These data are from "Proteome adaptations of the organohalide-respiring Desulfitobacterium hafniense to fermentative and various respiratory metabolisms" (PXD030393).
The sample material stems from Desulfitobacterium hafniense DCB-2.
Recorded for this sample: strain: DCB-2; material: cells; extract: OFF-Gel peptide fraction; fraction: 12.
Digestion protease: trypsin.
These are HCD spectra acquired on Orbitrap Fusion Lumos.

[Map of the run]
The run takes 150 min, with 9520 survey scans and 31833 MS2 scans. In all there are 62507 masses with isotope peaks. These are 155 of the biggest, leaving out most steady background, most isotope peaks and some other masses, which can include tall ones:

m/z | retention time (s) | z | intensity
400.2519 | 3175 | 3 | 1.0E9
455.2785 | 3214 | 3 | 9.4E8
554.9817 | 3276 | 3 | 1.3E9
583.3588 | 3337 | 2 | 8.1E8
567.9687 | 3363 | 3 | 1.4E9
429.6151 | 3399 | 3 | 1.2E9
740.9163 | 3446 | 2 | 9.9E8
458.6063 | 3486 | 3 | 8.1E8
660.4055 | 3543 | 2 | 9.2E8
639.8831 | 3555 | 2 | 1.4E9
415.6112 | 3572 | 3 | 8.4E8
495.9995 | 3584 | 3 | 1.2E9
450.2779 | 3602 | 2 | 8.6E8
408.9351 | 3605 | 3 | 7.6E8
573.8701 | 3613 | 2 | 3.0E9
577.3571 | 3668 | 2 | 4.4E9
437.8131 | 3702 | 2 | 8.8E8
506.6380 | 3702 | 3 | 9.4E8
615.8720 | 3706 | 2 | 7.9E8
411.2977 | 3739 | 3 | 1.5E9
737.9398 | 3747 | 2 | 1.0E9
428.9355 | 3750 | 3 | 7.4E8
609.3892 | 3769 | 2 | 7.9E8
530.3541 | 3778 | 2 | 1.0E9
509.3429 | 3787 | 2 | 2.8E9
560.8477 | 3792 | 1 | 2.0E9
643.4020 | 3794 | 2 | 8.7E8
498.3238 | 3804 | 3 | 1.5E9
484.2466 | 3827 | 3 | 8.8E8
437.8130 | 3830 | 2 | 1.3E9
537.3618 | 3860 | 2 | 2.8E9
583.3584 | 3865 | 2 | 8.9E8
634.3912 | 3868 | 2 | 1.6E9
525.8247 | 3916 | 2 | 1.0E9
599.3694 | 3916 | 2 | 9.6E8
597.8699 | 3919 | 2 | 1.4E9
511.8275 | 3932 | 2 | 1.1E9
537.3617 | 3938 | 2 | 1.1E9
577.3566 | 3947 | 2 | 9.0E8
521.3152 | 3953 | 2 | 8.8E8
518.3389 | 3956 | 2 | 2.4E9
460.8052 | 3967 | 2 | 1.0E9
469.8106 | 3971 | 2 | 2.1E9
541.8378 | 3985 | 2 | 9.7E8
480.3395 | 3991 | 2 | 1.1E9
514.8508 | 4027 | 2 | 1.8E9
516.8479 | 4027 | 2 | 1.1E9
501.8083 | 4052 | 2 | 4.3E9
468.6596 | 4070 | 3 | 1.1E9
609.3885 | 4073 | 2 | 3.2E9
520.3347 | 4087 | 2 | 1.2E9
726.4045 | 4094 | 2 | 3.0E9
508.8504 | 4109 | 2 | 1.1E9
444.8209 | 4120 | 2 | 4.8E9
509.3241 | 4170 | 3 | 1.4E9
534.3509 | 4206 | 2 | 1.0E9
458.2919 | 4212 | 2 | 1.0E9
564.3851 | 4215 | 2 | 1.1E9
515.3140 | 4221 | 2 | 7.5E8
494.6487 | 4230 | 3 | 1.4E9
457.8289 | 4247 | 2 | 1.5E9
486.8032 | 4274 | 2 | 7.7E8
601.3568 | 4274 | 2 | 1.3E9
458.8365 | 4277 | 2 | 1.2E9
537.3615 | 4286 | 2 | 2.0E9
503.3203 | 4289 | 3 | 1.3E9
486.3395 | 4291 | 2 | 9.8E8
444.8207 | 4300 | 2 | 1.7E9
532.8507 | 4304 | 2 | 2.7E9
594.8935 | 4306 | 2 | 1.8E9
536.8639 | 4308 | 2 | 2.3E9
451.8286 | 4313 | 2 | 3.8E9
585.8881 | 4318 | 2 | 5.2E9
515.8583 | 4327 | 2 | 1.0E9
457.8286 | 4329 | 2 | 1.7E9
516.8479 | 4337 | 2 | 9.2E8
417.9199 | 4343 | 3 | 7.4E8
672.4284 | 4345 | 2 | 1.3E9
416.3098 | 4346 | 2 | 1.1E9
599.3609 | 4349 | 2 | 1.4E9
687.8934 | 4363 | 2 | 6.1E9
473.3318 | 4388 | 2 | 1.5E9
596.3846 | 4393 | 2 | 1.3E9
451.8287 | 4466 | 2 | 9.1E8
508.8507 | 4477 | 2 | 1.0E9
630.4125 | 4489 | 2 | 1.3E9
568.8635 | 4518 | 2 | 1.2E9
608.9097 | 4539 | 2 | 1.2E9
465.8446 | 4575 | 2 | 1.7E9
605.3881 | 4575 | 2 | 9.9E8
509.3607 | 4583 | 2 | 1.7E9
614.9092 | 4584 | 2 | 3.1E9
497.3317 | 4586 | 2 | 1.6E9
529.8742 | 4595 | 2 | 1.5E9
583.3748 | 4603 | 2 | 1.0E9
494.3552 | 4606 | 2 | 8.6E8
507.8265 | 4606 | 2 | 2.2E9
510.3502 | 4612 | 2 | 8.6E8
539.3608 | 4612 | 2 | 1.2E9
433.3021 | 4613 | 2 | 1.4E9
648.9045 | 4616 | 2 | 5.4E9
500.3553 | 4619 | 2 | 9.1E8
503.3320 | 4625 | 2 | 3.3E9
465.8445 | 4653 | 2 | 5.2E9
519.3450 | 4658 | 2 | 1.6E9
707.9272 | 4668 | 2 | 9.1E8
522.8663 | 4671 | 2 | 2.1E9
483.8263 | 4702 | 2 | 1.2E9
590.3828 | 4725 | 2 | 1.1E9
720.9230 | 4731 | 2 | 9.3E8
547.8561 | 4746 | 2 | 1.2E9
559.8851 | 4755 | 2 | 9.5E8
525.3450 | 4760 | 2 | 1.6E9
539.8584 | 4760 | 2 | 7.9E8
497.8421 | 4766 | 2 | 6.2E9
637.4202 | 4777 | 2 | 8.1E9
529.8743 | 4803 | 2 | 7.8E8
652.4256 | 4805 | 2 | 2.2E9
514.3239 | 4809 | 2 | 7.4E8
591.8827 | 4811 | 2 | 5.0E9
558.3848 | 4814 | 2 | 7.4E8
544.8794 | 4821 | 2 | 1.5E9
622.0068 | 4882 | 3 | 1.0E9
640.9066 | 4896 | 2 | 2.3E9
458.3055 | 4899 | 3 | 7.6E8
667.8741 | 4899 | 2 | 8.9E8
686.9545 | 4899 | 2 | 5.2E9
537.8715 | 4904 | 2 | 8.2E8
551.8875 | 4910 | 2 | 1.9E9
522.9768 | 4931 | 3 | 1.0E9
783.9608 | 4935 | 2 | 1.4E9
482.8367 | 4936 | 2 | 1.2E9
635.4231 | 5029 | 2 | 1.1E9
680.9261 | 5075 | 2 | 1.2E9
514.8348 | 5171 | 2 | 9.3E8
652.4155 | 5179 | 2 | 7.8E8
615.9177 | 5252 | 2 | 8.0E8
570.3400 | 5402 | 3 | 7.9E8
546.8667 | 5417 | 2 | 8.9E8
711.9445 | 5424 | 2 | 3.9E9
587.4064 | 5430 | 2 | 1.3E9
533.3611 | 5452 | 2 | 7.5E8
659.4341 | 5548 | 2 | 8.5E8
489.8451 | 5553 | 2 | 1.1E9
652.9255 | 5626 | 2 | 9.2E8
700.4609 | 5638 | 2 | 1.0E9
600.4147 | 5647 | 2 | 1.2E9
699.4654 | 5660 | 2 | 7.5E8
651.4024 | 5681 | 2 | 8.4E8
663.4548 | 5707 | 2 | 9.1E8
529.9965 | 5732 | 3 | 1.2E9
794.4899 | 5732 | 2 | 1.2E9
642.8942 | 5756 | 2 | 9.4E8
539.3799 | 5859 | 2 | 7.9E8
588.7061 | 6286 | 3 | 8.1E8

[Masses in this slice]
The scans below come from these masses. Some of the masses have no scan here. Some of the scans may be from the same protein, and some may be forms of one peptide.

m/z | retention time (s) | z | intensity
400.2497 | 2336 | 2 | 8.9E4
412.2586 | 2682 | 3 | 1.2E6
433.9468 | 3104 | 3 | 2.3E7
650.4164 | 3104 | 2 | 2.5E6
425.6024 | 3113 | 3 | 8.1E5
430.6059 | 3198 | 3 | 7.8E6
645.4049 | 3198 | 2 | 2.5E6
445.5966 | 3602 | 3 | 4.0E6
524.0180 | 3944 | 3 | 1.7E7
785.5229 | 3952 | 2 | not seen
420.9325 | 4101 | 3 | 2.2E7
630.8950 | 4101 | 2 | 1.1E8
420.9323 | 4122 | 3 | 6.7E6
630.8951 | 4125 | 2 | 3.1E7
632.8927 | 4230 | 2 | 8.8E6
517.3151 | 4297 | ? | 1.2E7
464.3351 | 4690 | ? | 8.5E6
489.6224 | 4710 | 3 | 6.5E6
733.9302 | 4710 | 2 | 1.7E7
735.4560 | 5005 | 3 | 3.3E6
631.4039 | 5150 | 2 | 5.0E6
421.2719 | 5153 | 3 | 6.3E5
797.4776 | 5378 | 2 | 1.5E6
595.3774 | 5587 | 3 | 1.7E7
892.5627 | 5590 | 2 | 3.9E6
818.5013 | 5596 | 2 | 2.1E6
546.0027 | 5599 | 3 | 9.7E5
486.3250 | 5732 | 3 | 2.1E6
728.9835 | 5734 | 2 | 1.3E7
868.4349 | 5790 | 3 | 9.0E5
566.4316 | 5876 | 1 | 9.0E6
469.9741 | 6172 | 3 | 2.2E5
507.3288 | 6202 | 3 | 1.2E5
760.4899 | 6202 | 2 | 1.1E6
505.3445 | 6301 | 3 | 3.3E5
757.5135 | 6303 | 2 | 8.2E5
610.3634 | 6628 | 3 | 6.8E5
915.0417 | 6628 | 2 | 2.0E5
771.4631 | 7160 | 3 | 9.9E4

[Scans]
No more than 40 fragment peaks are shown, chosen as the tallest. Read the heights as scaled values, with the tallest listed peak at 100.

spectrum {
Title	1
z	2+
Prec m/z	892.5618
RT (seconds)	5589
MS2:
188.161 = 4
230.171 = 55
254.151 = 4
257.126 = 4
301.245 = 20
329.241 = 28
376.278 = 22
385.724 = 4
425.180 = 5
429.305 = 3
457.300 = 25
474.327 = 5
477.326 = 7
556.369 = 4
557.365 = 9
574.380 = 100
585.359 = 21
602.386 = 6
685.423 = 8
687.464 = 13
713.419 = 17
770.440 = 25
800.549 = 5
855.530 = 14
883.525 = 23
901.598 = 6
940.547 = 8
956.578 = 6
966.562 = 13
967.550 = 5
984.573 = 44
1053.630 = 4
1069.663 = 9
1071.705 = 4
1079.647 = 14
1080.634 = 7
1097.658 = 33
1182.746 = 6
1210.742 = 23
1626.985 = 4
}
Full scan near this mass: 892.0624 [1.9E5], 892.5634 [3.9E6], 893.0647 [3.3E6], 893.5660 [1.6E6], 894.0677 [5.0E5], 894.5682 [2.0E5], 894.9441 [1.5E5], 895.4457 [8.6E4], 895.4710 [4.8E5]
Proposed peptide: [TMT6plex]-VQQQGLTLIPTK[TMT6plex] 99%
Source protein: SsrA-binding protein (smpB, B8FXV6)
Matched peaks:
mz,ion
230.17,intact tag
257.13,internal QQ
301.25,a1
329.24,b1
376.28,y1
429.31,a2
457.30,b2
477.33,y2
556.37,y3-H2O
557.37,a3
574.38,y3
585.36,b3
685.42,a4
687.46,y4
713.42,b4
770.44,b5
800.55,y5
855.53,a6
883.53,b6
901.60,y6
956.58,a7
966.56,b7-H2O
967.55,b7-NH3
984.57,b7
1069.66,a8
1071.71,y8
1079.65,b8-H2O
1080.63,b8-NH3
1097.66,b8
1182.75,y9-NH3
1210.74,b9

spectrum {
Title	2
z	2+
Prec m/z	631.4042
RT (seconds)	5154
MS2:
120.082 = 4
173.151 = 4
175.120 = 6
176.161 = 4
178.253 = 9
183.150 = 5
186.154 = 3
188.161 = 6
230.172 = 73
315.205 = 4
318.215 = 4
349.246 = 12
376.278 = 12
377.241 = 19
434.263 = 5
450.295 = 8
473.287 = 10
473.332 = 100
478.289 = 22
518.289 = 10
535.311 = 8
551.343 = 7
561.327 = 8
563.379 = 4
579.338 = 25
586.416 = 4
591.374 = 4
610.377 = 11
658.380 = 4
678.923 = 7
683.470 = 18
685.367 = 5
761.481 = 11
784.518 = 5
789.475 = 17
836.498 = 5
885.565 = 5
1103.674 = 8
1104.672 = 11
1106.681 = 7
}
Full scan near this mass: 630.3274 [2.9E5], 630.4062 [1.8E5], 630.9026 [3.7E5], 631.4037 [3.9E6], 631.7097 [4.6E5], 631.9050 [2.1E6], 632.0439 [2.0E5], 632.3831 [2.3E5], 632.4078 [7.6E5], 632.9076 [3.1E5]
Proposed peptide: [TMT6plex]-FTTPIPK[TMT6plex] 99%
Source protein: N-acetylmuramoyl-L-alanine amidase (Dhaf_2674, B8FW88)
Matched peaks:
mz,ion
120.08,imm(F)
230.17,intact tag
349.25,a1
376.28,y1
377.24,b1
450.30,a2
473.33,y2
478.29,b2
551.34,a3
561.33,b3-H2O
579.34,b3
586.42,y3
658.38,b4-H2O
683.47,y4
761.48,a5
784.52,y5
789.48,b5
885.57,y6

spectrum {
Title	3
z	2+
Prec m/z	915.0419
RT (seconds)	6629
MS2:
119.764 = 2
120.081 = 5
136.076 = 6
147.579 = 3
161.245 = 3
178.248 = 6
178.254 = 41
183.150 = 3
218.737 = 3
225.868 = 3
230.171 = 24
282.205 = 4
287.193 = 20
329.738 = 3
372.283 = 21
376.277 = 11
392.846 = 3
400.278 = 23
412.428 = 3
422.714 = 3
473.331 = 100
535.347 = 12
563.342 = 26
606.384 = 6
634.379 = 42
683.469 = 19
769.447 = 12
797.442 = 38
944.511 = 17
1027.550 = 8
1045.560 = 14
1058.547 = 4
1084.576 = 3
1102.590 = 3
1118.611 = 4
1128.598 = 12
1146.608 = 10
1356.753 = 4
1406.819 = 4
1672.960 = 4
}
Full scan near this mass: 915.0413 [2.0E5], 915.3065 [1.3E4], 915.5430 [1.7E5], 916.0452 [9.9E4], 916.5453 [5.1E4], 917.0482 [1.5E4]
Relative to scan 2, this peptide measures about 567.28 Da heavier. Recurring here: that scan's y1, y2 and y4. Moved by the same mass: that scan's b1 to 944.51 (b6 here), b2 to 1045.56 (b7 here), b3 to 1146.61 (b8 here), b5 to 1356.75 (b10 here).
Proposed peptide: [TMT6plex]-GIYAYFTTPIPK[TMT6plex] 99%
Source protein: N-acetylmuramoyl-L-alanine amidase (Dhaf_2674, B8FW88)
Matched peaks:
mz,ion
120.08,imm(F)
136.08,imm(Y)
230.17,intact tag
287.19,b1
372.28,a2
376.28,y1
400.28,b2
473.33,y2
535.35,a3
563.34,b3
606.38,a4
634.38,b4
683.47,y4
769.45,a5
797.44,b5
944.51,b6
1027.55,b7-H2O
1045.56,b7
1118.61,a8
1128.60,b8-H2O
1146.61,b8
1356.75,b10

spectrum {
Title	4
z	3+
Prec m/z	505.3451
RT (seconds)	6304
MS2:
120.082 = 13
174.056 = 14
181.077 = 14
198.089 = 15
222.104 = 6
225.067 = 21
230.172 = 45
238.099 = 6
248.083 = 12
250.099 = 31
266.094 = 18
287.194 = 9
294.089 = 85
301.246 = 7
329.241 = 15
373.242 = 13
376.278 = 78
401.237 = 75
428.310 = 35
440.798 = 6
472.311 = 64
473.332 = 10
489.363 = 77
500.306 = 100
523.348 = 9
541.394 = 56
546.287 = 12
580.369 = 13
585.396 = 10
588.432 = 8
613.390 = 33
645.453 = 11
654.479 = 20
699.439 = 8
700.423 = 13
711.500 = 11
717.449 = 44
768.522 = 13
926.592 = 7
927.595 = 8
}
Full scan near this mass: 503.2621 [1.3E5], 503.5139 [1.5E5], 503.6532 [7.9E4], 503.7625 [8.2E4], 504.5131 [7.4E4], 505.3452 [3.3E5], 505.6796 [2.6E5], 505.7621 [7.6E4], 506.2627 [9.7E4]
Proposed peptide: [TMT6plex]-VVLLGGTGVLK[TMT6plex] 99%
Source protein: N-acetylmuramoyl-L-alanine amidase (Dhaf_2674, B8FW88)
Matched peaks:
mz,ion
230.17,intact tag
301.25,a1
329.24,b1
376.28,y1
428.31,b2
489.36,y2
541.39,b3
588.43,y3
645.45,y4
654.48,b4
711.50,b5
768.52,b6
926.59,b8

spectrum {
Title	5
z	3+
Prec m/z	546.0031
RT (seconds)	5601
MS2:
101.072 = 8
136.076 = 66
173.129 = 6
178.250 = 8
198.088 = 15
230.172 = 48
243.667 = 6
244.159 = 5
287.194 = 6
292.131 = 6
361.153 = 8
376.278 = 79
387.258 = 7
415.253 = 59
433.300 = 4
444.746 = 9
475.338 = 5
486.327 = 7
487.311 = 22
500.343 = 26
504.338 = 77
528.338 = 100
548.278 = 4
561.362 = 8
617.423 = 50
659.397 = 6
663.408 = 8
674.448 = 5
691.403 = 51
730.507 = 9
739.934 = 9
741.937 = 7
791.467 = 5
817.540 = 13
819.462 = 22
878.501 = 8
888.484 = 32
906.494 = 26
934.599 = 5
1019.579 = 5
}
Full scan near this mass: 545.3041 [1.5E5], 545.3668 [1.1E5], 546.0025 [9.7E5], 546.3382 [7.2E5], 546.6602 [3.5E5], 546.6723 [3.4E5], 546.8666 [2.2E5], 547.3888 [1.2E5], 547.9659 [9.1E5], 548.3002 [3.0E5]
Proposed peptide: [TMT6plex]-GQIYQSLLQK[TMT6plex] 99%
Source protein: Negative regulator of flagellin synthesis (Dhaf_4197, B8FTW2)
Matched peaks:
mz,ion
101.07,imm(Q)
136.08,imm(Y)
230.17,intact tag
244.16,y2-NH3^2
287.19,b1
292.13,internal YQ
376.28,y1
387.26,a2
415.25,b2
486.33,y2-H2O
487.31,y2-NH3
500.34,a3
504.34,y2
528.34,b3
617.42,y3
663.41,a4
691.40,b4
730.51,y4
791.47,a5
817.54,y5
819.46,b5
878.50,a6
888.48,b6-H2O
906.49,b6
1019.58,b7

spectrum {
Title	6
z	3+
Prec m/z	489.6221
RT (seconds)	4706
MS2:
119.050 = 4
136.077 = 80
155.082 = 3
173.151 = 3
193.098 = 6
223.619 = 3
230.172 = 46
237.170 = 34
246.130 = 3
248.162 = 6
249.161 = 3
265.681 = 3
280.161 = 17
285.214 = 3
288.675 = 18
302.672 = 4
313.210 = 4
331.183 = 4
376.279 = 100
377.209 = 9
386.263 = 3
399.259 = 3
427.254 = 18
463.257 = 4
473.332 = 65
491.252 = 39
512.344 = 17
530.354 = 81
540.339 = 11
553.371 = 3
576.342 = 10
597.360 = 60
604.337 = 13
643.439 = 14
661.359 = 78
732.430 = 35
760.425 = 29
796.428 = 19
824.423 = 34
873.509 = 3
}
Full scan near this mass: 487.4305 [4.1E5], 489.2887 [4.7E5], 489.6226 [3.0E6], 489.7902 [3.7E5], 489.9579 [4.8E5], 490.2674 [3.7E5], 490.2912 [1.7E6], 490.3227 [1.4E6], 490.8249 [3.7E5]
Proposed peptide: [TMT6plex]-M[Oxidation]NIGYLGPK[TMT6plex] 99%
Source protein: Prephenate dehydratase (pheA, B8G013)
Matched peaks:
mz,ion
136.08,imm(Y)
155.08,internal GP
230.17,intact tag
237.17,y2^2
265.68,y3^2
376.28,y1
377.21,b1
427.25,b2-CH4SO
463.26,a2
473.33,y2
491.25,b2
512.34,y3-H2O
530.35,y3
540.34,b3-CH4SO
576.34,a3
597.36,b4-CH4SO
604.34,b3
643.44,y4
661.36,b4
760.43,b5-CH4SO
796.43,a5
824.42,b5
873.51,b6-CH4SO

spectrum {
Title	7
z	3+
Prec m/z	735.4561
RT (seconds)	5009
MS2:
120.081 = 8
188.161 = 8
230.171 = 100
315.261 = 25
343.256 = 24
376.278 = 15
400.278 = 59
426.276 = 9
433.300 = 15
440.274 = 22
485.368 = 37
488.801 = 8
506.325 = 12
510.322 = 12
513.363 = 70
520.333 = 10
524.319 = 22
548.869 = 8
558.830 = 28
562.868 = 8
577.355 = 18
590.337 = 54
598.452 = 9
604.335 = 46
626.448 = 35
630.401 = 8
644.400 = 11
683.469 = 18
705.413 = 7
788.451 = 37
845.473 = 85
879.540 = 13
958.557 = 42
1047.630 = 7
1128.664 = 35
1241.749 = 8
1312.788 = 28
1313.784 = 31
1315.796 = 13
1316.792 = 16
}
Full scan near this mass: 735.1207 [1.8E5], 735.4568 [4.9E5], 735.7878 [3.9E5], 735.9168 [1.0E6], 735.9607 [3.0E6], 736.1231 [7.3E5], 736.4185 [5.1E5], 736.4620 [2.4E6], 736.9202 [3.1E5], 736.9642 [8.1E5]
Proposed peptide: [TMT6plex]-GVK[TMT6plex]PGNLYVLNNTK[TMT6plex] 90%
Source protein: N-acetylmuramoyl-L-alanine amidase (Dhaf_2674, B8FW88)
Matched peaks:
mz,ion
230.17,intact tag
376.28,y1
506.33,b6^2
562.87,b7^2
644.40,b8^2
705.41,y4
Probable co-eluting peptide: [TMT6plex]-IGIIGPNGSGK[TMT6plex], 2+, precursor 735.96. Ions: b2 400.28, y2 433.30, b3 513.36, y3 520.33, y4 577.36, b4 626.45, b5 683.47, y6 788.45, y7 845.47, y8 958.56, y10 1128.66

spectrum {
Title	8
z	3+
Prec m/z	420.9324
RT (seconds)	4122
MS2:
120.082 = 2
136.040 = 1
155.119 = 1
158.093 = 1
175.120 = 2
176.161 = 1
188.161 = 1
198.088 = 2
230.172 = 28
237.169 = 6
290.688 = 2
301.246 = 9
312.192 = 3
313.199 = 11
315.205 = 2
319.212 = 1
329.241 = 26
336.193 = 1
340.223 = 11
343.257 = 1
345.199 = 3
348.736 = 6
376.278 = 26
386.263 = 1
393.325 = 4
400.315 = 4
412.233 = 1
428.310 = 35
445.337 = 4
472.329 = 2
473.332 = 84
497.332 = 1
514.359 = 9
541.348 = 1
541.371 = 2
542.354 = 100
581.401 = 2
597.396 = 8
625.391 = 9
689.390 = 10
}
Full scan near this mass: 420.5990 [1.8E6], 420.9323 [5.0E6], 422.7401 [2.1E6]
Proposed peptide: [TMT6plex]-VVNM[Oxidation]VPK[TMT6plex] 99%
Source protein: Band 7 protein (Dhaf_0815, B8FWZ2)
Matched peaks:
mz,ion
230.17,intact tag
237.17,y2^2
301.25,a1
329.24,b1
376.28,y1
400.32,a2
428.31,b2
473.33,y2
514.36,a3
542.35,b3
625.39,b4-CH4SO
689.39,b4

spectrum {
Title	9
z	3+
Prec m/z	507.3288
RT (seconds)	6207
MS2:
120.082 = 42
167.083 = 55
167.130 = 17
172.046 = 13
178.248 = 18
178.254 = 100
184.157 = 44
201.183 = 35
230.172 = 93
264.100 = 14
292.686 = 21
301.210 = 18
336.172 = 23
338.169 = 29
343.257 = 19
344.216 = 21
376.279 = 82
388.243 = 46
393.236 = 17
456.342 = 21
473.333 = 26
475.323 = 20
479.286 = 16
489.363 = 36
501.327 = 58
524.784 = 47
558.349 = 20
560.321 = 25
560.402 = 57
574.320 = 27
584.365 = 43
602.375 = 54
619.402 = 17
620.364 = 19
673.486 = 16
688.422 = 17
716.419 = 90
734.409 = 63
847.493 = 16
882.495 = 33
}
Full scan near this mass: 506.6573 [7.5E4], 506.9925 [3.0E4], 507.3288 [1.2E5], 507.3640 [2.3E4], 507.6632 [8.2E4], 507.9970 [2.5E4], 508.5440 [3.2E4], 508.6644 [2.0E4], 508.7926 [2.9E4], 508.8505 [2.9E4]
Proposed peptide: [TMT6plex]-YNINIIAIK[TMT6plex] 99%
Source protein: TrkA-N domain protein (Dhaf_1585, B8FPB0)
Matched peaks:
mz,ion
230.17,intact tag
376.28,y1
393.24,b1
479.29,a2
489.36,y2
501.33,p-H2O^3
560.40,y3
620.36,b3
673.49,y4
734.41,b4
847.49,b5

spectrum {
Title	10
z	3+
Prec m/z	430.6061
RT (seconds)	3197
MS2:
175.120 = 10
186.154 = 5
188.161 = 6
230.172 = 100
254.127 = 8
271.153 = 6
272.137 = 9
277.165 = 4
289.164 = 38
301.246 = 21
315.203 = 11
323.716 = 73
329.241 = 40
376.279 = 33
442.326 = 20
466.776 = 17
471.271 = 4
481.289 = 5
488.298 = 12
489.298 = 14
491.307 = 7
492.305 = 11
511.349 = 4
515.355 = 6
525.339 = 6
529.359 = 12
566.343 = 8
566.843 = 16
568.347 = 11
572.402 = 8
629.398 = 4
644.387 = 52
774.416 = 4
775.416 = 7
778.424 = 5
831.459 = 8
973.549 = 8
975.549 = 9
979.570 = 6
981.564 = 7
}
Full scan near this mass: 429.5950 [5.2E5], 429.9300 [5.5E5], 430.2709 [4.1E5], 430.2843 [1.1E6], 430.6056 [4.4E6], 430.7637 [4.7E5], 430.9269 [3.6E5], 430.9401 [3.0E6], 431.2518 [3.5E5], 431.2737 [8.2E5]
Proposed peptide: [TMT6plex]-VISDNRK[TMT6plex] 98%
Source protein: SsrA-binding protein (smpB, B8FXV6)
Matched peaks:
mz,ion
230.17,intact tag
271.15,internal NR
301.25,a1
315.20,y3-NH3^2
323.72,y3^2
329.24,b1
376.28,y1
442.33,b2
481.29,y6^2
511.35,b3-H2O
515.36,y2-NH3
529.36,b3
629.40,y3-NH3
644.39,b4
831.46,y5-NH3

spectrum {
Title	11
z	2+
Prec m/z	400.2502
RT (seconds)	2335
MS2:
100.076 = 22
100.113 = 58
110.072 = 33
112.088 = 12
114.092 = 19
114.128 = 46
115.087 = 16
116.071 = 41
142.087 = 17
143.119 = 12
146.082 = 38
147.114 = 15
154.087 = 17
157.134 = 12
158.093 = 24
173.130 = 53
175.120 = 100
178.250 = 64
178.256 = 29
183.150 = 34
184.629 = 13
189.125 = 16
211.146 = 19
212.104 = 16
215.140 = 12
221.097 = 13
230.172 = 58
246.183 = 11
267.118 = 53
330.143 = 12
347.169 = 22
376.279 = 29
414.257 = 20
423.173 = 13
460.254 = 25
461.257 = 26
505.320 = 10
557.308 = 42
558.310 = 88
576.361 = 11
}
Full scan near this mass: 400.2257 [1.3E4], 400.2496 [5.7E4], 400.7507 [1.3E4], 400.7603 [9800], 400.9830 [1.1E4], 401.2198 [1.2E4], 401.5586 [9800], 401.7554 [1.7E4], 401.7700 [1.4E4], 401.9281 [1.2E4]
Proposed peptide: no reliable match

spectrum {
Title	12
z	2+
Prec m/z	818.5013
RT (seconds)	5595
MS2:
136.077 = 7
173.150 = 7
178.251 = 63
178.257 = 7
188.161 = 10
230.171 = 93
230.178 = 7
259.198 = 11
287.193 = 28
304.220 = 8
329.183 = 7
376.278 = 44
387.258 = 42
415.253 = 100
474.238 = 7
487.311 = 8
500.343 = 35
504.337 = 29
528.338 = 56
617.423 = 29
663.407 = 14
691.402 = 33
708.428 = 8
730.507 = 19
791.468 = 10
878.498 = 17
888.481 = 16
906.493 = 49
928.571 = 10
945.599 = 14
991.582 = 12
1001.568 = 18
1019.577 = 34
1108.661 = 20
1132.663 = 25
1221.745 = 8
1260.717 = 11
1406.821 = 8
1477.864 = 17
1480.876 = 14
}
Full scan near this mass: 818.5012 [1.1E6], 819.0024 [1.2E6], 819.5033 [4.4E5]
Same neutral mass as scan 5, at another charge and at about the same time. Shared peaks include that scan's b3, b4, b6, b7, y1, y2, y3 and y4.
Proposed peptide: [TMT6plex]-GQIYQSLLQK[TMT6plex] 99%
Source protein: Negative regulator of flagellin synthesis (Dhaf_4197, B8FTW2)
Matched peaks:
mz,ion
136.08,imm(Y)
230.17,intact tag
259.20,a1
287.19,b1
329.18,internal QSL
376.28,y1
387.26,a2
415.25,b2
487.31,y2-NH3
500.34,a3
504.34,y2
528.34,b3
617.42,y3
663.41,a4
691.40,b4
730.51,y4
878.50,a6
888.48,b6-H2O
906.49,b6
928.57,y6-NH3
945.60,y6
991.58,a7
1001.57,b7-H2O
1019.58,b7
1108.66,y7
1132.66,b8
1221.75,y8
1260.72,b9

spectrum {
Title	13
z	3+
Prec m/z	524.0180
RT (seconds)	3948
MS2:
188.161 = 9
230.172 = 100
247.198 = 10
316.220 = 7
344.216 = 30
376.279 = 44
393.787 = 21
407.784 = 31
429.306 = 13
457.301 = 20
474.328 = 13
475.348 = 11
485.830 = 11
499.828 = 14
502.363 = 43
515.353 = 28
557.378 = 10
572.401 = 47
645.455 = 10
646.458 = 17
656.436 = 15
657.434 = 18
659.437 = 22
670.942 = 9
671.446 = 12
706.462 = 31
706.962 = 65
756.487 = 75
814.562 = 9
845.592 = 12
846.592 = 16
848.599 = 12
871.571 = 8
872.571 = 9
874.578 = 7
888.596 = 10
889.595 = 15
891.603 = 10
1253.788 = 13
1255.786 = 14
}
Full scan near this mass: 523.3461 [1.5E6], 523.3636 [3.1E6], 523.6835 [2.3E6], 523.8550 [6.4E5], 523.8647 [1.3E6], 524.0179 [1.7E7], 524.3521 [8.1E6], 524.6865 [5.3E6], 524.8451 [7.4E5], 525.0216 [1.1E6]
Proposed peptide: [TMT6plex]-NLK[TMT6plex]PSPVK[TMT6plex] 99%
Source protein: Methionyl-tRNA formyltransferase (fmt, B8FS80)
Matched peaks:
mz,ion
230.17,intact tag
316.22,a1
344.22,b1
376.28,y1
407.78,b3^2
429.31,a2
457.30,b2
475.35,y2
499.83,b5^2
557.38,y6^2
572.40,y3
659.44,y4
756.49,y5
814.56,b3

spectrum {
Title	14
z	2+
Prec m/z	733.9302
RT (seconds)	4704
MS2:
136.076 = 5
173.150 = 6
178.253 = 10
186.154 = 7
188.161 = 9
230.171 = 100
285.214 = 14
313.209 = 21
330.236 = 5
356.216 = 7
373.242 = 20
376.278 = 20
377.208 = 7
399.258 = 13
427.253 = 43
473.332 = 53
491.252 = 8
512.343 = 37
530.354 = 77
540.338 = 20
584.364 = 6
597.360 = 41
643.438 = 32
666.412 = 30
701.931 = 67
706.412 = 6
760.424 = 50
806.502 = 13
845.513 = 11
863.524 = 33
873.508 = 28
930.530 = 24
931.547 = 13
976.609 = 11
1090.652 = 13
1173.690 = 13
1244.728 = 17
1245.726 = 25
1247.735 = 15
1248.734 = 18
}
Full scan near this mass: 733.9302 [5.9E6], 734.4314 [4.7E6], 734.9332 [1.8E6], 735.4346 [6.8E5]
The same neutral mass as scan 6, at another charge and at about the same time. Recurring here: that scan's b1, b2, y1, y2, y3 and y4.
Proposed peptide: [TMT6plex]-M[Oxidation]NIGYLGPK[TMT6plex] 99%
Source protein: Prephenate dehydratase (pheA, B8G013)
Matched peaks:
mz,ion
136.08,imm(Y)
230.17,intact tag
376.28,y1
377.21,b1
427.25,b2-CH4SO
473.33,y2
491.25,b2
512.34,y3-H2O
530.35,y3
540.34,b3-CH4SO
597.36,b4-CH4SO
643.44,y4
701.93,p-CH4SO^2
760.42,b5-CH4SO
806.50,y5
863.52,y6
873.51,b6-CH4SO
930.53,b7-CH4SO
976.61,y7
1090.65,y8

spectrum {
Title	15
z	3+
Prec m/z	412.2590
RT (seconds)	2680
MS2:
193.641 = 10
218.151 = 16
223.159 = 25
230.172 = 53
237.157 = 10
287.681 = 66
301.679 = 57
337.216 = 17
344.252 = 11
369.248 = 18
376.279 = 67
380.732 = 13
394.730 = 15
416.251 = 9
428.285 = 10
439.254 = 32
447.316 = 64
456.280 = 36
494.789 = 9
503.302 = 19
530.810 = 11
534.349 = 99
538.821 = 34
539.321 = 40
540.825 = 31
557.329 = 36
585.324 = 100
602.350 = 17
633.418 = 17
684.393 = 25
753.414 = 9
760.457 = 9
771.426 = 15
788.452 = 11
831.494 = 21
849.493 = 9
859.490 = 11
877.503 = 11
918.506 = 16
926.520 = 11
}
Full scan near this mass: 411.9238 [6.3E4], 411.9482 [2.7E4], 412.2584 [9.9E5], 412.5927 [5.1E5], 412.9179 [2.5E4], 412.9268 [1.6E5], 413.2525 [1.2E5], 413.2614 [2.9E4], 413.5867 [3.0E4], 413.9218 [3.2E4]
Proposed peptide: [TMT6plex]-RSEVSAK[TMT6plex] 99%
Source protein: Band 7 protein (Dhaf_0815, B8FWZ2)
Matched peaks:
mz,ion
193.64,b1^2
230.17,intact tag
237.16,b2^2
301.68,b3^2
376.28,y1
394.73,b5^2
447.32,y2
456.28,b2-NH3
534.35,y3
585.32,b3-NH3
602.35,b3
633.42,y4
684.39,b4-NH3
760.46,a5
771.43,b5-NH3
788.45,b5
831.49,a6
849.49,y6
859.49,b6

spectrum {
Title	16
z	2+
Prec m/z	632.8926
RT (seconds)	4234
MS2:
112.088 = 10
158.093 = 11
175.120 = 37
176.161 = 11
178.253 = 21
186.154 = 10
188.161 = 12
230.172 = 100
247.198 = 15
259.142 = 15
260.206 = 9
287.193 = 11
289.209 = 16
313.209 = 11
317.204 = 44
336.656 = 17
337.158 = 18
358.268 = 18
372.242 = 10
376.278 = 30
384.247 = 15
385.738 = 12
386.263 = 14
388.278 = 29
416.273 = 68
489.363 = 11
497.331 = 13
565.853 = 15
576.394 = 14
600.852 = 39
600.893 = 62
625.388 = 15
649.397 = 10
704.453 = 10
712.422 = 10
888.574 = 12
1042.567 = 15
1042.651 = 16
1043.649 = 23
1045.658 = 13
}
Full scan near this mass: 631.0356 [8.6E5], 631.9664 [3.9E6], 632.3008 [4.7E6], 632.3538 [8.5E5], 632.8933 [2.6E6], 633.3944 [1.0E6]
Proposed peptide: [TMT6plex]-M[Oxidation]ALQSIK[TMT6plex] 90%
Source protein: Transcriptional regulator, CdaR (Dhaf_1182, B8G125)
Matched peaks:
mz,ion
230.17,intact tag
358.27,y1-H2O
376.28,y1
384.25,b2-CH4SO
489.36,y2
497.33,b3-CH4SO
576.39,y3
600.89,p-CH4SO^2
625.39,b4-CH4SO
704.45,y4
712.42,b5-CH4SO
888.57,y6

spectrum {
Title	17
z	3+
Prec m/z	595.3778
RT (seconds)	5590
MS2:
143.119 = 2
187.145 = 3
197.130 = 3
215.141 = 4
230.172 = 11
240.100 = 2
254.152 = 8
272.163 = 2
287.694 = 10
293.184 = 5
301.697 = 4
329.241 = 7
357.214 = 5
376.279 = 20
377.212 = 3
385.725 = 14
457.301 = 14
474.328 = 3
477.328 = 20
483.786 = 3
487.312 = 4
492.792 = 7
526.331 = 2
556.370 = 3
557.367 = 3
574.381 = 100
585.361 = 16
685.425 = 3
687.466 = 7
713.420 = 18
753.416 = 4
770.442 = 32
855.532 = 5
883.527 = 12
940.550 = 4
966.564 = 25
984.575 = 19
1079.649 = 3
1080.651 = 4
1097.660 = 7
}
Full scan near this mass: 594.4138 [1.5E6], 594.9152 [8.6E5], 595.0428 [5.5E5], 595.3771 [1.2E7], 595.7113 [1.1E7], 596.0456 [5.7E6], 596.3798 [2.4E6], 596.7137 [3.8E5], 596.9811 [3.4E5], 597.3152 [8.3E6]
Same neutral mass as scan 1, at another charge and at about the same time. Shared peaks include scan 1's b5, b6, b7, b8, y1, y2, y3 and y4.
Proposed peptide: [TMT6plex]-VQQQGLTLIPTK[TMT6plex] 99%
Source protein: SsrA-binding protein (smpB, B8FXV6)
Matched peaks:
mz,ion
187.15,internal LT-CO
197.13,internal LT-H2O
215.14,internal LT
230.17,intact tag
254.15,internal GLT-H2O
272.16,internal GLT
287.69,y3^2
329.24,b1
376.28,y1
457.30,b2
477.33,y2
556.37,y3-H2O
557.37,a3
574.38,y3
585.36,b3
685.43,a4
687.47,y4
713.42,b4
753.42,b5-NH3
770.44,b5
855.53,a6
883.53,b6
966.56,b7-H2O
984.58,b7
1079.65,b8-H2O
1080.65,b8-H2O M+1
1097.66,b8

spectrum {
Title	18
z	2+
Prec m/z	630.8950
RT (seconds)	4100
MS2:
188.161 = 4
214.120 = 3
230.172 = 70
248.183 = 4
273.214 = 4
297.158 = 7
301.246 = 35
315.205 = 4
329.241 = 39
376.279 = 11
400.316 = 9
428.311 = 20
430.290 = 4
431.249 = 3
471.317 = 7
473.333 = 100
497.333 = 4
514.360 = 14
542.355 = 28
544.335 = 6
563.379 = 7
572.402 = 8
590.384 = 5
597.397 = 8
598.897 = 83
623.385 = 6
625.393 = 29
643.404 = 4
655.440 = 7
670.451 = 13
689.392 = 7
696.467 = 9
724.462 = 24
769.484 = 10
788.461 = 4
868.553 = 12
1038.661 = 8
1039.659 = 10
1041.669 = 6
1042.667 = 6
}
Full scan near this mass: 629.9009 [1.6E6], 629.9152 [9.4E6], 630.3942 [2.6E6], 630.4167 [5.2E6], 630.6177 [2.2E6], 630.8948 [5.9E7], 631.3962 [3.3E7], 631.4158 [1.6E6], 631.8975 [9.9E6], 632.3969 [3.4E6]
Same neutral mass as scan 8, at another charge and at about the same time. Shared peaks include scan 8's b1, b2, b3, b4, y1 and y2.
Proposed peptide: [TMT6plex]-VVNM[Oxidation]VPK[TMT6plex] 99%
Source protein: Band 7 protein (Dhaf_0815, B8FWZ2)
Matched peaks:
mz,ion
214.12,internal VN
230.17,intact tag
301.25,a1
329.24,b1
376.28,y1
400.32,a2
428.31,b2
473.33,y2
514.36,a3
542.36,b3
572.40,y3
598.90,p-CH4SO^2
625.39,b4-CH4SO
655.44,y4-CH4SO
689.39,b4
724.46,b5-CH4SO
769.48,y5-CH4SO
788.46,b5
868.55,y6-CH4SO

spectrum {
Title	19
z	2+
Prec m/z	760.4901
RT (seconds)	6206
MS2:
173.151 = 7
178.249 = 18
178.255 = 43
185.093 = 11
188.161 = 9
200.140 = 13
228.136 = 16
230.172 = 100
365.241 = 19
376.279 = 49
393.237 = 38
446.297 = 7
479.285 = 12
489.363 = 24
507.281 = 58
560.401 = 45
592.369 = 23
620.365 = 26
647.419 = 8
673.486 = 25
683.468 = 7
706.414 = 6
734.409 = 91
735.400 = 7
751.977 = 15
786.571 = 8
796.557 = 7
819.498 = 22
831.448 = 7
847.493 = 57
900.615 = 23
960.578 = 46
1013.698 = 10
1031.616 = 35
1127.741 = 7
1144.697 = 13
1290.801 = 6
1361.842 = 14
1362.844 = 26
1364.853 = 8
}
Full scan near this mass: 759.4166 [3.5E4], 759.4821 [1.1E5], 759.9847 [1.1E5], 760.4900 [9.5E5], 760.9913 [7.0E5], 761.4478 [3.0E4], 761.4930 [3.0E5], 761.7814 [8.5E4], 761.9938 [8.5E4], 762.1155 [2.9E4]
Same neutral mass as scan 9, in a different charge state and at about the same time. The peaks in common include scan 9's b1, b3, b4, b5, y1, y2, y3 and y4.
Proposed peptide: [TMT6plex]-YNINIIAIK[TMT6plex] 99%
Source protein: TrkA-N domain protein (Dhaf_1585, B8FPB0)
Matched peaks:
mz,ion
200.14,internal NI-CO
228.14,internal NI
230.17,intact tag
365.24,a1
376.28,y1
393.24,b1
479.29,a2
489.36,y2
507.28,b2
560.40,y3
592.37,a3
620.37,b3
673.49,y4
706.41,a4
734.41,b4
751.98,p-NH3^2
786.57,y5
819.50,a5
847.49,b5
900.62,y6
960.58,b6
1013.70,y7
1031.62,b7
1127.74,y8
1144.70,b8

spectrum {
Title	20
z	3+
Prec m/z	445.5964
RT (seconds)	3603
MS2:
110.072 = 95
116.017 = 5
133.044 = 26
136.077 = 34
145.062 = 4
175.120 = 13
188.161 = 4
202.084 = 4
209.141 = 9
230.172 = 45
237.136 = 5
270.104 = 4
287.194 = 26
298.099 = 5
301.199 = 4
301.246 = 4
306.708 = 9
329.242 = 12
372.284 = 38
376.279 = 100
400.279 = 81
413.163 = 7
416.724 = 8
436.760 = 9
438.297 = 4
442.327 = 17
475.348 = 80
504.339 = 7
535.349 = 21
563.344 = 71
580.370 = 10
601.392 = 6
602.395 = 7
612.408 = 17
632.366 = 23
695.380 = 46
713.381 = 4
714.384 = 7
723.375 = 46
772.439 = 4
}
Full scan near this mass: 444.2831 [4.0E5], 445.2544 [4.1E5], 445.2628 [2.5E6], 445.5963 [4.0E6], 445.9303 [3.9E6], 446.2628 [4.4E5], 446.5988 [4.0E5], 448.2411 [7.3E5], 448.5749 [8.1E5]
Proposed peptide: [TMT6plex]-GIYC[Carbamidomethyl]HVK[TMT6plex] 99%
Source protein: Transcriptional regulator, AbiEi antitoxin, Type IV TA system (Dhaf_4655, B8FXQ1)
Matched peaks:
mz,ion
110.07,imm(H)
133.04,imm(C(cam))
136.08,imm(Y)
209.14,internal HV-CO
230.17,intact tag
237.14,internal HV
270.10,internal C[Carbamidomethyl]H-CO
287.19,b1
298.10,internal C[Carbamidomethyl]H
306.71,y3^2
372.28,a2
376.28,y1
400.28,b2
475.35,y2
535.35,a3
563.34,b3
612.41,y3
695.38,a4
723.38,b4
772.44,y4

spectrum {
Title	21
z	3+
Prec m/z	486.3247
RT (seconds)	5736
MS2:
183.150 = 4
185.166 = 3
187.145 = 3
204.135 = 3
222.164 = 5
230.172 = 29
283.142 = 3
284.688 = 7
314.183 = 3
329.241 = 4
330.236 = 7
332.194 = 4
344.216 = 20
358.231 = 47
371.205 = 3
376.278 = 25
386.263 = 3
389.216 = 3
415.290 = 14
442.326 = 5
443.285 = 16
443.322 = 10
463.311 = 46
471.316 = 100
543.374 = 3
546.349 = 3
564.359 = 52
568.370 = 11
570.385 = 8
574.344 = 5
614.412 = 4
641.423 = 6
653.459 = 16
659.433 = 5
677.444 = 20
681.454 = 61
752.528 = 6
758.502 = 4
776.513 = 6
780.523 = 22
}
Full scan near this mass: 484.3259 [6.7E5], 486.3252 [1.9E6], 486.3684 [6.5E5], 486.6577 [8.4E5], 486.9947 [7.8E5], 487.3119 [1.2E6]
Proposed peptide: [TMT6plex]-QIPIVLTSK[TMT6plex] 99%
Source protein: N-acetylmuramoyl-L-alanine amidase (Dhaf_2674, B8FW88)
Matched peaks:
mz,ion
230.17,intact tag
330.24,a1
358.23,b1
376.28,y1
443.32,a2
463.31,y2
471.32,b2
546.35,y3-H2O
564.36,y3
568.37,b3
653.46,a4
659.43,y4-H2O
677.44,y4
681.45,b4
752.53,a5
758.50,y5-H2O
776.51,y5
780.52,b5

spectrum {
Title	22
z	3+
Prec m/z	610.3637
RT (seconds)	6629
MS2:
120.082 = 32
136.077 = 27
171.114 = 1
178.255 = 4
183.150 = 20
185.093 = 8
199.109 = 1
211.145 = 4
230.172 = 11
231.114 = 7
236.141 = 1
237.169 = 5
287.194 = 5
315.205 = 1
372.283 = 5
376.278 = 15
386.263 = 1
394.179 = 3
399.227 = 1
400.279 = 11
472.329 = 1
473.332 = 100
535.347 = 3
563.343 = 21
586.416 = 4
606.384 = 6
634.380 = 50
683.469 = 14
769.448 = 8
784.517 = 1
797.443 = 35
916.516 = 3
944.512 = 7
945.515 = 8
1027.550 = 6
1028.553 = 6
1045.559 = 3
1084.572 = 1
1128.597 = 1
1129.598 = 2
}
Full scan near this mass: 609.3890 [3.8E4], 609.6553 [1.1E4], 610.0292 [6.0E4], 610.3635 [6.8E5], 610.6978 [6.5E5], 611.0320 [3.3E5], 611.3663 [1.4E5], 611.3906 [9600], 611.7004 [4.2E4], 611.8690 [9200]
The same neutral mass as scan 3, at another charge and at about the same time. Shared peaks include scan 3's b3, b4, b5, b6, b7, y1, y2 and y4.
Proposed peptide: [TMT6plex]-GIYAYFTTPIPK[TMT6plex] 99%
Source protein: N-acetylmuramoyl-L-alanine amidase (Dhaf_2674, B8FW88)
Matched peaks:
mz,ion
120.08,imm(F)
136.08,imm(Y)
171.11,internal TP-CO
183.15,internal PI-CO
199.11,internal TP
211.15,internal PI
230.17,intact tag
237.17,y2^2
287.19,b1
372.28,a2
376.28,y1
400.28,b2
473.33,y2
535.35,a3
563.34,b3
586.42,y3
606.38,a4
634.38,b4
683.47,y4
769.45,a5
784.52,y5
797.44,b5
916.52,a6
944.51,b6
945.52,b6 M+1
1027.55,b7-H2O
1028.55,b7-H2O M+1
1045.56,b7
1128.60,b8-H2O
1129.60,b8-H2O M+1

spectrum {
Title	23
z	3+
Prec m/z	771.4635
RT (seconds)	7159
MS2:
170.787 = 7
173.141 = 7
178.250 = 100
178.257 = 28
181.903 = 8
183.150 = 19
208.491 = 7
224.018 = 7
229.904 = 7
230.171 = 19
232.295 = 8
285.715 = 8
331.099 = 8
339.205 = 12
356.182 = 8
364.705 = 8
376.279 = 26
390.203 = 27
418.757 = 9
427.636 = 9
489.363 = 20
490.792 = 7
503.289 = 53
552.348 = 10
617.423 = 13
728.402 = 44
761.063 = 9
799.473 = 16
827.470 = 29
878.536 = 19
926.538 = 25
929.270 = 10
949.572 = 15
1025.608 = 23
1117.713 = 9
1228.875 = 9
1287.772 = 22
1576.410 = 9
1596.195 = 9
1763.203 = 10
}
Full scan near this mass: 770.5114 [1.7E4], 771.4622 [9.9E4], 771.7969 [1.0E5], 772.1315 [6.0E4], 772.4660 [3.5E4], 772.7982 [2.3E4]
Proposed peptide: [TMT6plex]-C[Carbamidomethyl]IPQVVVPIQAFNQLK[TMT6plex] 99%
Source protein: Transcriptional regulator, CdaR (Dhaf_1182, B8G125)
Matched peaks:
mz,ion
230.17,intact tag
339.21,internal IPQ
376.28,y1
390.20,b1
489.36,y2
503.29,b2
617.42,y3
728.40,b4
799.47,a5
827.47,b5
878.54,y5
926.54,b6
949.57,y6
1025.61,b7
1287.77,y9

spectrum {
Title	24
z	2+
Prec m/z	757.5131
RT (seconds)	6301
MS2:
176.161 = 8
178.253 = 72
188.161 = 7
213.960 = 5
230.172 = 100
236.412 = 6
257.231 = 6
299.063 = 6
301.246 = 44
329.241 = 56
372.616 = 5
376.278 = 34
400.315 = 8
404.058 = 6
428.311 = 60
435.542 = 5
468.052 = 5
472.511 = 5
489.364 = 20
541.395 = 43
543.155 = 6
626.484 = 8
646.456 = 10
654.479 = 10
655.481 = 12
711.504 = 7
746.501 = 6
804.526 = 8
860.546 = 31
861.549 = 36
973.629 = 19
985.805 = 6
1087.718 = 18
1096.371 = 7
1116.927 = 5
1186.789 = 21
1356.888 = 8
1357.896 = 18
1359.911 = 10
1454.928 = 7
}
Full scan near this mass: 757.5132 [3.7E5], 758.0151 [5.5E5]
The same neutral mass as scan 4, in a different charge state and at about the same time. The peaks in common include that scan's b1, b2, b3, b4, b5, y1 and y2.
Proposed peptide: [TMT6plex]-VVLLGGTGVLK[TMT6plex] 99%
Source protein: N-acetylmuramoyl-L-alanine amidase (Dhaf_2674, B8FW88)
Matched peaks:
mz,ion
230.17,intact tag
301.25,a1
329.24,b1
376.28,y1
400.32,a2
428.31,b2
489.36,y2
541.40,b3
626.48,a4
654.48,b4
711.50,b5
746.50,y5
860.55,y7
973.63,y8

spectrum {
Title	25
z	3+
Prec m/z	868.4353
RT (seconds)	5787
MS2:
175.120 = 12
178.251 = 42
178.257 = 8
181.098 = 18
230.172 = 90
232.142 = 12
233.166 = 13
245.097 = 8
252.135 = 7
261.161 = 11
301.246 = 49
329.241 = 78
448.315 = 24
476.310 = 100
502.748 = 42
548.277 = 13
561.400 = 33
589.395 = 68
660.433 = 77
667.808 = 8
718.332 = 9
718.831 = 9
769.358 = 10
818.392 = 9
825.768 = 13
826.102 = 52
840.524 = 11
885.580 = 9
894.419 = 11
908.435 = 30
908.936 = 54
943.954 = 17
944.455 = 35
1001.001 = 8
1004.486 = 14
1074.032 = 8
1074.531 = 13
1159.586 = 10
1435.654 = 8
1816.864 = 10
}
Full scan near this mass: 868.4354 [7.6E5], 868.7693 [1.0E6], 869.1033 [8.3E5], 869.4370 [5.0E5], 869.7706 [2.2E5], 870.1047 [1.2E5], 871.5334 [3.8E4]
Proposed peptide: unknown

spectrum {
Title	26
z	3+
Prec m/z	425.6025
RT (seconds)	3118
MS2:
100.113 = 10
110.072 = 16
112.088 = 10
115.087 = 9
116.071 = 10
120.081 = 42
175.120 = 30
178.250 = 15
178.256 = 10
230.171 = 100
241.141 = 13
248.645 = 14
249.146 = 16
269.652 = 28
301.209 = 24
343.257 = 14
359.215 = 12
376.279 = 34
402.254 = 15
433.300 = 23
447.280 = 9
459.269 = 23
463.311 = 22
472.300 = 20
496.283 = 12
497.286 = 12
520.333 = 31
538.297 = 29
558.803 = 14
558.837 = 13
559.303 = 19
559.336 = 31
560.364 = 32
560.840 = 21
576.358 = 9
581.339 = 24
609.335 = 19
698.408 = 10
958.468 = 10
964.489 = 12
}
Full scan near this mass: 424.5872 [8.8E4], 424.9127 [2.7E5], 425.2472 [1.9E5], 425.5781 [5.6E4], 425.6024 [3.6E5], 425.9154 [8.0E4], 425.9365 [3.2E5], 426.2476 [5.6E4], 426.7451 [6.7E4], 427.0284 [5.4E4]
Proposed peptide: [TMT6plex]-IESRPSK[TMT6plex] 90%
Source protein: Prephenate dehydratase (pheA, B8G013)
Matched peaks:
mz,ion
112.09,imm(R-NH3)
230.17,intact tag
343.26,b1
376.28,y1
402.25,y5^2
463.31,y2
472.30,b2
559.34,b3
560.36,y3
698.41,b4-NH3

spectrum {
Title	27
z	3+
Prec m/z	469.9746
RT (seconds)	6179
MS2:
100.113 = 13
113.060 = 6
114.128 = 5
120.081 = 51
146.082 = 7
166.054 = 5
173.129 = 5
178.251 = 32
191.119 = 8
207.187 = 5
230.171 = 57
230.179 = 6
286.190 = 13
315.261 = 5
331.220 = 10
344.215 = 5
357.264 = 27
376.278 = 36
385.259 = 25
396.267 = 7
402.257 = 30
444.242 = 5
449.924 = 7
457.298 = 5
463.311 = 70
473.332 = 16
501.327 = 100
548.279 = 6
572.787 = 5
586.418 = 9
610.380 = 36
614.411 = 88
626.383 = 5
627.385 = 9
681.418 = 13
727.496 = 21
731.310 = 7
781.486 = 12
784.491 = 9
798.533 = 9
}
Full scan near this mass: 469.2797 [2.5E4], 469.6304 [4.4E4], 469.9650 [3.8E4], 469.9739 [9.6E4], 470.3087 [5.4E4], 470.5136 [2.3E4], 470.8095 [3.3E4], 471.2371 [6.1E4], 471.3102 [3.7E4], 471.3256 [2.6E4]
Proposed peptide: [TMT6plex]-TAVILAFSK[TMT6plex] 99%
Source protein: [methyl-Co(III) glycine betaine-specific corrinoid protein]--tetrahydrofolate methyltransferase (mtgA, Q24SP6)
Matched peaks:
mz,ion
120.08,imm(F)
230.17,intact tag
331.22,b1
376.28,y1
402.26,b2
463.31,y2
473.33,a3
501.33,b3
586.42,a4
610.38,y3
614.41,b4
681.42,y4
727.50,b5
798.53,b6

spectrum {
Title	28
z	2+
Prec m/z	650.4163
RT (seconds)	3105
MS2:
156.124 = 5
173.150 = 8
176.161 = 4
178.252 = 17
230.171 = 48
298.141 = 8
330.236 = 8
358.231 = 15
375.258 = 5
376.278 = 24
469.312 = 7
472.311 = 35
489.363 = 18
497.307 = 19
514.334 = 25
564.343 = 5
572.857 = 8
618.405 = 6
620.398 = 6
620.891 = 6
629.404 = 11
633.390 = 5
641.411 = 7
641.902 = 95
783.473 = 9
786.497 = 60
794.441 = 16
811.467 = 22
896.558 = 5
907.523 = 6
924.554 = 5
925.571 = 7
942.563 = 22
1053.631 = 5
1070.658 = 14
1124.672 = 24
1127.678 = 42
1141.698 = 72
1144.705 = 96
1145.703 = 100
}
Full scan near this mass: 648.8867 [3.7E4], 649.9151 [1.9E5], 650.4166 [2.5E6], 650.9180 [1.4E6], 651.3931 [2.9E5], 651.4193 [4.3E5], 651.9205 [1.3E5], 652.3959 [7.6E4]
Proposed peptide: [TMT6plex]-QRPAEIK[TMT6plex] 99%
Source protein: Keratin, type I cytoskeletal 14 (KRT14, P02533, Homo sapiens) (or a close relative), a common contaminant
Matched peaks:
mz,ion
230.17,intact tag
298.14,internal PAE
330.24,a1
358.23,b1
376.28,y1
489.36,y2
497.31,b2-NH3
514.33,b2
618.41,y3
641.41,p-H2O^2
641.90,p-NH3^2
783.47,a5
786.50,y5
794.44,b5-NH3
811.47,b5
896.56,a6
907.52,b6-NH3
924.55,b6
925.57,y6-NH3

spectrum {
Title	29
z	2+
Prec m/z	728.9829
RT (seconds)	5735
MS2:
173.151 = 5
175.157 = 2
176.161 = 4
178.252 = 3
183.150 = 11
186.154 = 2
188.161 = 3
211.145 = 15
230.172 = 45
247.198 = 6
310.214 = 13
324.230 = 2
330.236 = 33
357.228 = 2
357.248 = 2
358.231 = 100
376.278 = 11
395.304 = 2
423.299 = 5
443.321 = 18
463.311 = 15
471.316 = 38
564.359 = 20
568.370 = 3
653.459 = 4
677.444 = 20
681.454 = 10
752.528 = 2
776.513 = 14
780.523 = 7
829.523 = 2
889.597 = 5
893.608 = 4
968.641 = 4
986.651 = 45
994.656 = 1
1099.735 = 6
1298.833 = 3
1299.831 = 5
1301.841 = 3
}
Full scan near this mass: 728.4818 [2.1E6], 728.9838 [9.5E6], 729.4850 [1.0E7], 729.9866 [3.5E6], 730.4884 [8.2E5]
The same neutral mass as scan 21, at another charge and at about the same time. The peaks in common include that scan's b3, b4, b5, y1, y2, y3, y4 and y5.
Proposed peptide: [TMT6plex]-QIPIVLTSK[TMT6plex] 99%
Source protein: N-acetylmuramoyl-L-alanine amidase (Dhaf_2674, B8FW88)
Matched peaks:
mz,ion
183.15,internal IP-CO
211.15,internal IP
230.17,intact tag
310.21,internal PIV
324.23,internal IPI
330.24,a1
358.23,b1
376.28,y1
423.30,internal IPIV
443.32,a2
463.31,y2
471.32,b2
564.36,y3
568.37,b3
653.46,a4
677.44,y4
681.45,b4
752.53,a5
776.51,y5
780.52,b5
889.60,y6
893.61,b6
968.64,y7-H2O
986.65,y7
994.66,b7
1099.74,y8

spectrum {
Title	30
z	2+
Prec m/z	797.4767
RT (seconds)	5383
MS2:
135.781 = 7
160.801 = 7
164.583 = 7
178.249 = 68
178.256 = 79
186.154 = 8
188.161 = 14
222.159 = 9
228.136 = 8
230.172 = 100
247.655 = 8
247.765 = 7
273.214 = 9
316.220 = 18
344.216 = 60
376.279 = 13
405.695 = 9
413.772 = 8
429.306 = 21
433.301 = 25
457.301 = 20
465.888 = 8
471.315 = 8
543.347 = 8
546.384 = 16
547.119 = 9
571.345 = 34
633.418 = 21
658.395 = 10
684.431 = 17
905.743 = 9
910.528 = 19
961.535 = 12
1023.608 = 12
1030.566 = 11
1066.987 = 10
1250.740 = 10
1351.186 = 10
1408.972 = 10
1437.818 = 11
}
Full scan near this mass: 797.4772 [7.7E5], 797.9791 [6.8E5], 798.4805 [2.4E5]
Proposed peptide: [TMT6plex]-NINLNYSLGK[TMT6plex] 99%
Source protein: DUF2812 domain-containing protein (Dhaf_2491, B8FUA5)
Matched peaks:
mz,ion
228.14,internal IN
230.17,intact tag
316.22,a1
344.22,b1
376.28,y1
429.31,a2
433.30,y2
457.30,b2
543.35,a3
546.38,y3
571.35,b3
633.42,y4
684.43,b4
910.53,y6
961.54,b6
1023.61,y7
1030.57,b7-H2O
1250.74,y9

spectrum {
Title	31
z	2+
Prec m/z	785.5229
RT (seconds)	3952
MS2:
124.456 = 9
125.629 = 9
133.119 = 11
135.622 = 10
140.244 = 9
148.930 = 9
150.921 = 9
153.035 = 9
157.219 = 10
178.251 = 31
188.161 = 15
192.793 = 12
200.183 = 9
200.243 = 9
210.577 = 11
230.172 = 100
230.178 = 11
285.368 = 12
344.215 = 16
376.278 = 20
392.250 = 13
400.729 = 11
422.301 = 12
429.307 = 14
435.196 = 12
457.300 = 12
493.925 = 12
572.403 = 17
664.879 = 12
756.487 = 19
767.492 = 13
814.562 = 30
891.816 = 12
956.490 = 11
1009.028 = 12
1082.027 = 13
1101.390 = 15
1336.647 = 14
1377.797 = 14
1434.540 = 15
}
Same neutral mass as scan 13, at another charge and at about the same time. Recurring here: scan 13's b1, b2, b3, y1, y3 and y5.
Proposed peptide: [TMT6plex]-NLK[TMT6plex]PSPVK[TMT6plex] 95%
Source protein: Methionyl-tRNA formyltransferase (fmt, B8FS80)
Matched peaks:
mz,ion
230.17,intact tag
344.22,b1
376.28,y1
429.31,a2
457.30,b2
572.40,y3
756.49,y5
814.56,b3

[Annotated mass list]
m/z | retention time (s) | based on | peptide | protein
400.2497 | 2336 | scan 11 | unknown | -
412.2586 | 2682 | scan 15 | [TMT6plex]-RSEVSAK[TMT6plex] | Band 7 protein (B8FWZ2)
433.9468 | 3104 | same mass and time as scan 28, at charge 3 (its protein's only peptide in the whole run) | [TMT6plex]-QRPAEIK[TMT6plex] | KRT14 of Homo sapiens (or a close relative), a contaminant (rests on one peptide)
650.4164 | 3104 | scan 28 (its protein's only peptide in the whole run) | [TMT6plex]-QRPAEIK[TMT6plex] | KRT14 of Homo sapiens (or a close relative), a contaminant (rests on one peptide)
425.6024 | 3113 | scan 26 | [TMT6plex]-IESRPSK[TMT6plex] | pheA
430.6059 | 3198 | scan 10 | [TMT6plex]-VISDNRK[TMT6plex] | smpB
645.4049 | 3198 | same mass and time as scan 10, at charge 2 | [TMT6plex]-VISDNRK[TMT6plex] | smpB
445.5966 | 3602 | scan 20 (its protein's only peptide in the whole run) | [TMT6plex]-GIYC[Carbamidomethyl]HVK[TMT6plex] | Transcriptional regulator, AbiEi antitoxin, Type IV TA system (B8FXQ1) (rests on one peptide)
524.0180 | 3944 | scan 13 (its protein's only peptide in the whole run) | [TMT6plex]-NLK[TMT6plex]PSPVK[TMT6plex] | fmt (rests on one peptide)
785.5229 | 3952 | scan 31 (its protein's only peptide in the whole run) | [TMT6plex]-NLK[TMT6plex]PSPVK[TMT6plex] | fmt (rests on one peptide)
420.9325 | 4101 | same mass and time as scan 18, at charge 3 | [TMT6plex]-VVNM[Oxidation]VPK[TMT6plex] | Band 7 protein (B8FWZ2)
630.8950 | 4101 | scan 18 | [TMT6plex]-VVNM[Oxidation]VPK[TMT6plex] | Band 7 protein (B8FWZ2)
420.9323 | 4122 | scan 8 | [TMT6plex]-VVNM[Oxidation]VPK[TMT6plex] | Band 7 protein (B8FWZ2)
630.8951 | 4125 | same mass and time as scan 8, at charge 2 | [TMT6plex]-VVNM[Oxidation]VPK[TMT6plex] | Band 7 protein (B8FWZ2)
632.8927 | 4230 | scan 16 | [TMT6plex]-M[Oxidation]ALQSIK[TMT6plex] | Transcriptional regulator, CdaR (B8G125)
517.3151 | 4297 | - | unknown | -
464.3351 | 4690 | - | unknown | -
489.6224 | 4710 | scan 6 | [TMT6plex]-M[Oxidation]NIGYLGPK[TMT6plex] | pheA
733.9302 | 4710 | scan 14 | [TMT6plex]-M[Oxidation]NIGYLGPK[TMT6plex] | pheA
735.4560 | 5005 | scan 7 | [TMT6plex]-GVK[TMT6plex]PGNLYVLNNTK[TMT6plex] | N-acetylmuramoyl-L-alanine amidase (B8FW88)
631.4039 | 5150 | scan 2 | [TMT6plex]-FTTPIPK[TMT6plex] | N-acetylmuramoyl-L-alanine amidase (B8FW88)
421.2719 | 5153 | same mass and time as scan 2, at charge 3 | [TMT6plex]-FTTPIPK[TMT6plex] | N-acetylmuramoyl-L-alanine amidase (B8FW88)
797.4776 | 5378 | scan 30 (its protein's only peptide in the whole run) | [TMT6plex]-NINLNYSLGK[TMT6plex] | DUF2812 domain-containing protein (B8FUA5) (rests on one peptide)
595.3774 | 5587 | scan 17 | [TMT6plex]-VQQQGLTLIPTK[TMT6plex] | smpB
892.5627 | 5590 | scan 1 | [TMT6plex]-VQQQGLTLIPTK[TMT6plex] | smpB
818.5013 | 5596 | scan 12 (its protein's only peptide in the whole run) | [TMT6plex]-GQIYQSLLQK[TMT6plex] | Negative regulator of flagellin synthesis (B8FTW2) (rests on one peptide)
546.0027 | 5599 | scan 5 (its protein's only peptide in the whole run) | [TMT6plex]-GQIYQSLLQK[TMT6plex] | Negative regulator of flagellin synthesis (B8FTW2) (rests on one peptide)
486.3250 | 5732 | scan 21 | [TMT6plex]-QIPIVLTSK[TMT6plex] | N-acetylmuramoyl-L-alanine amidase (B8FW88)
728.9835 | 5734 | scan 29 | [TMT6plex]-QIPIVLTSK[TMT6plex] | N-acetylmuramoyl-L-alanine amidase (B8FW88)
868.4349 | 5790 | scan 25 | unknown | -
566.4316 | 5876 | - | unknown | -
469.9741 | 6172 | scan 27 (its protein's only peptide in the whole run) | [TMT6plex]-TAVILAFSK[TMT6plex] | mtgA (rests on one peptide)
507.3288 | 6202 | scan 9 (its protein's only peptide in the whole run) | [TMT6plex]-YNINIIAIK[TMT6plex] | TrkA-N domain protein (B8FPB0) (rests on one peptide)
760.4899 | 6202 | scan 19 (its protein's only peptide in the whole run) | [TMT6plex]-YNINIIAIK[TMT6plex] | TrkA-N domain protein (B8FPB0) (rests on one peptide)
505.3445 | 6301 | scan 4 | [TMT6plex]-VVLLGGTGVLK[TMT6plex] | N-acetylmuramoyl-L-alanine amidase (B8FW88)
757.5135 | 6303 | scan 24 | [TMT6plex]-VVLLGGTGVLK[TMT6plex] | N-acetylmuramoyl-L-alanine amidase (B8FW88)
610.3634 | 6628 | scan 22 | [TMT6plex]-GIYAYFTTPIPK[TMT6plex] | N-acetylmuramoyl-L-alanine amidase (B8FW88)
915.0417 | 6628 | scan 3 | [TMT6plex]-GIYAYFTTPIPK[TMT6plex] | N-acetylmuramoyl-L-alanine amidase (B8FW88)
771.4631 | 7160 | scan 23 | [TMT6plex]-C[Carbamidomethyl]IPQVVVPIQAFNQLK[TMT6plex] | Transcriptional regulator, CdaR (B8G125)

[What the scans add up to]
- Scans 1, 10 and 17: 2 peptides of SsrA-binding protein (smpB, B8FXV6). These scans cover residues 8-14 and 98-109 of its 156 residues.
- Scans 2, 3, 4, 7, 21, 22, 24 and 29: 5 peptides of N-acetylmuramoyl-L-alanine amidase (Dhaf_2674, B8FW88). These scans cover residues 106-116, 178-186, 799-812 and 848-859 of its 860 residues.
- Scans 6, 14 and 26: 2 peptides of Prephenate dehydratase (pheA, B8G013). These scans cover residues 2-10 and 230-236 of its 286 residues.
- Scans 8, 15 and 18: 2 peptides of Band 7 protein (Dhaf_0815, B8FWZ2). These scans cover residues 6-12 and 152-158 of its 278 residues.
- Scans 16 and 23: 2 peptides of Transcriptional regulator, CdaR (Dhaf_1182, B8G125). These scans cover residues 221-236 and 336-342 of its 555 residues.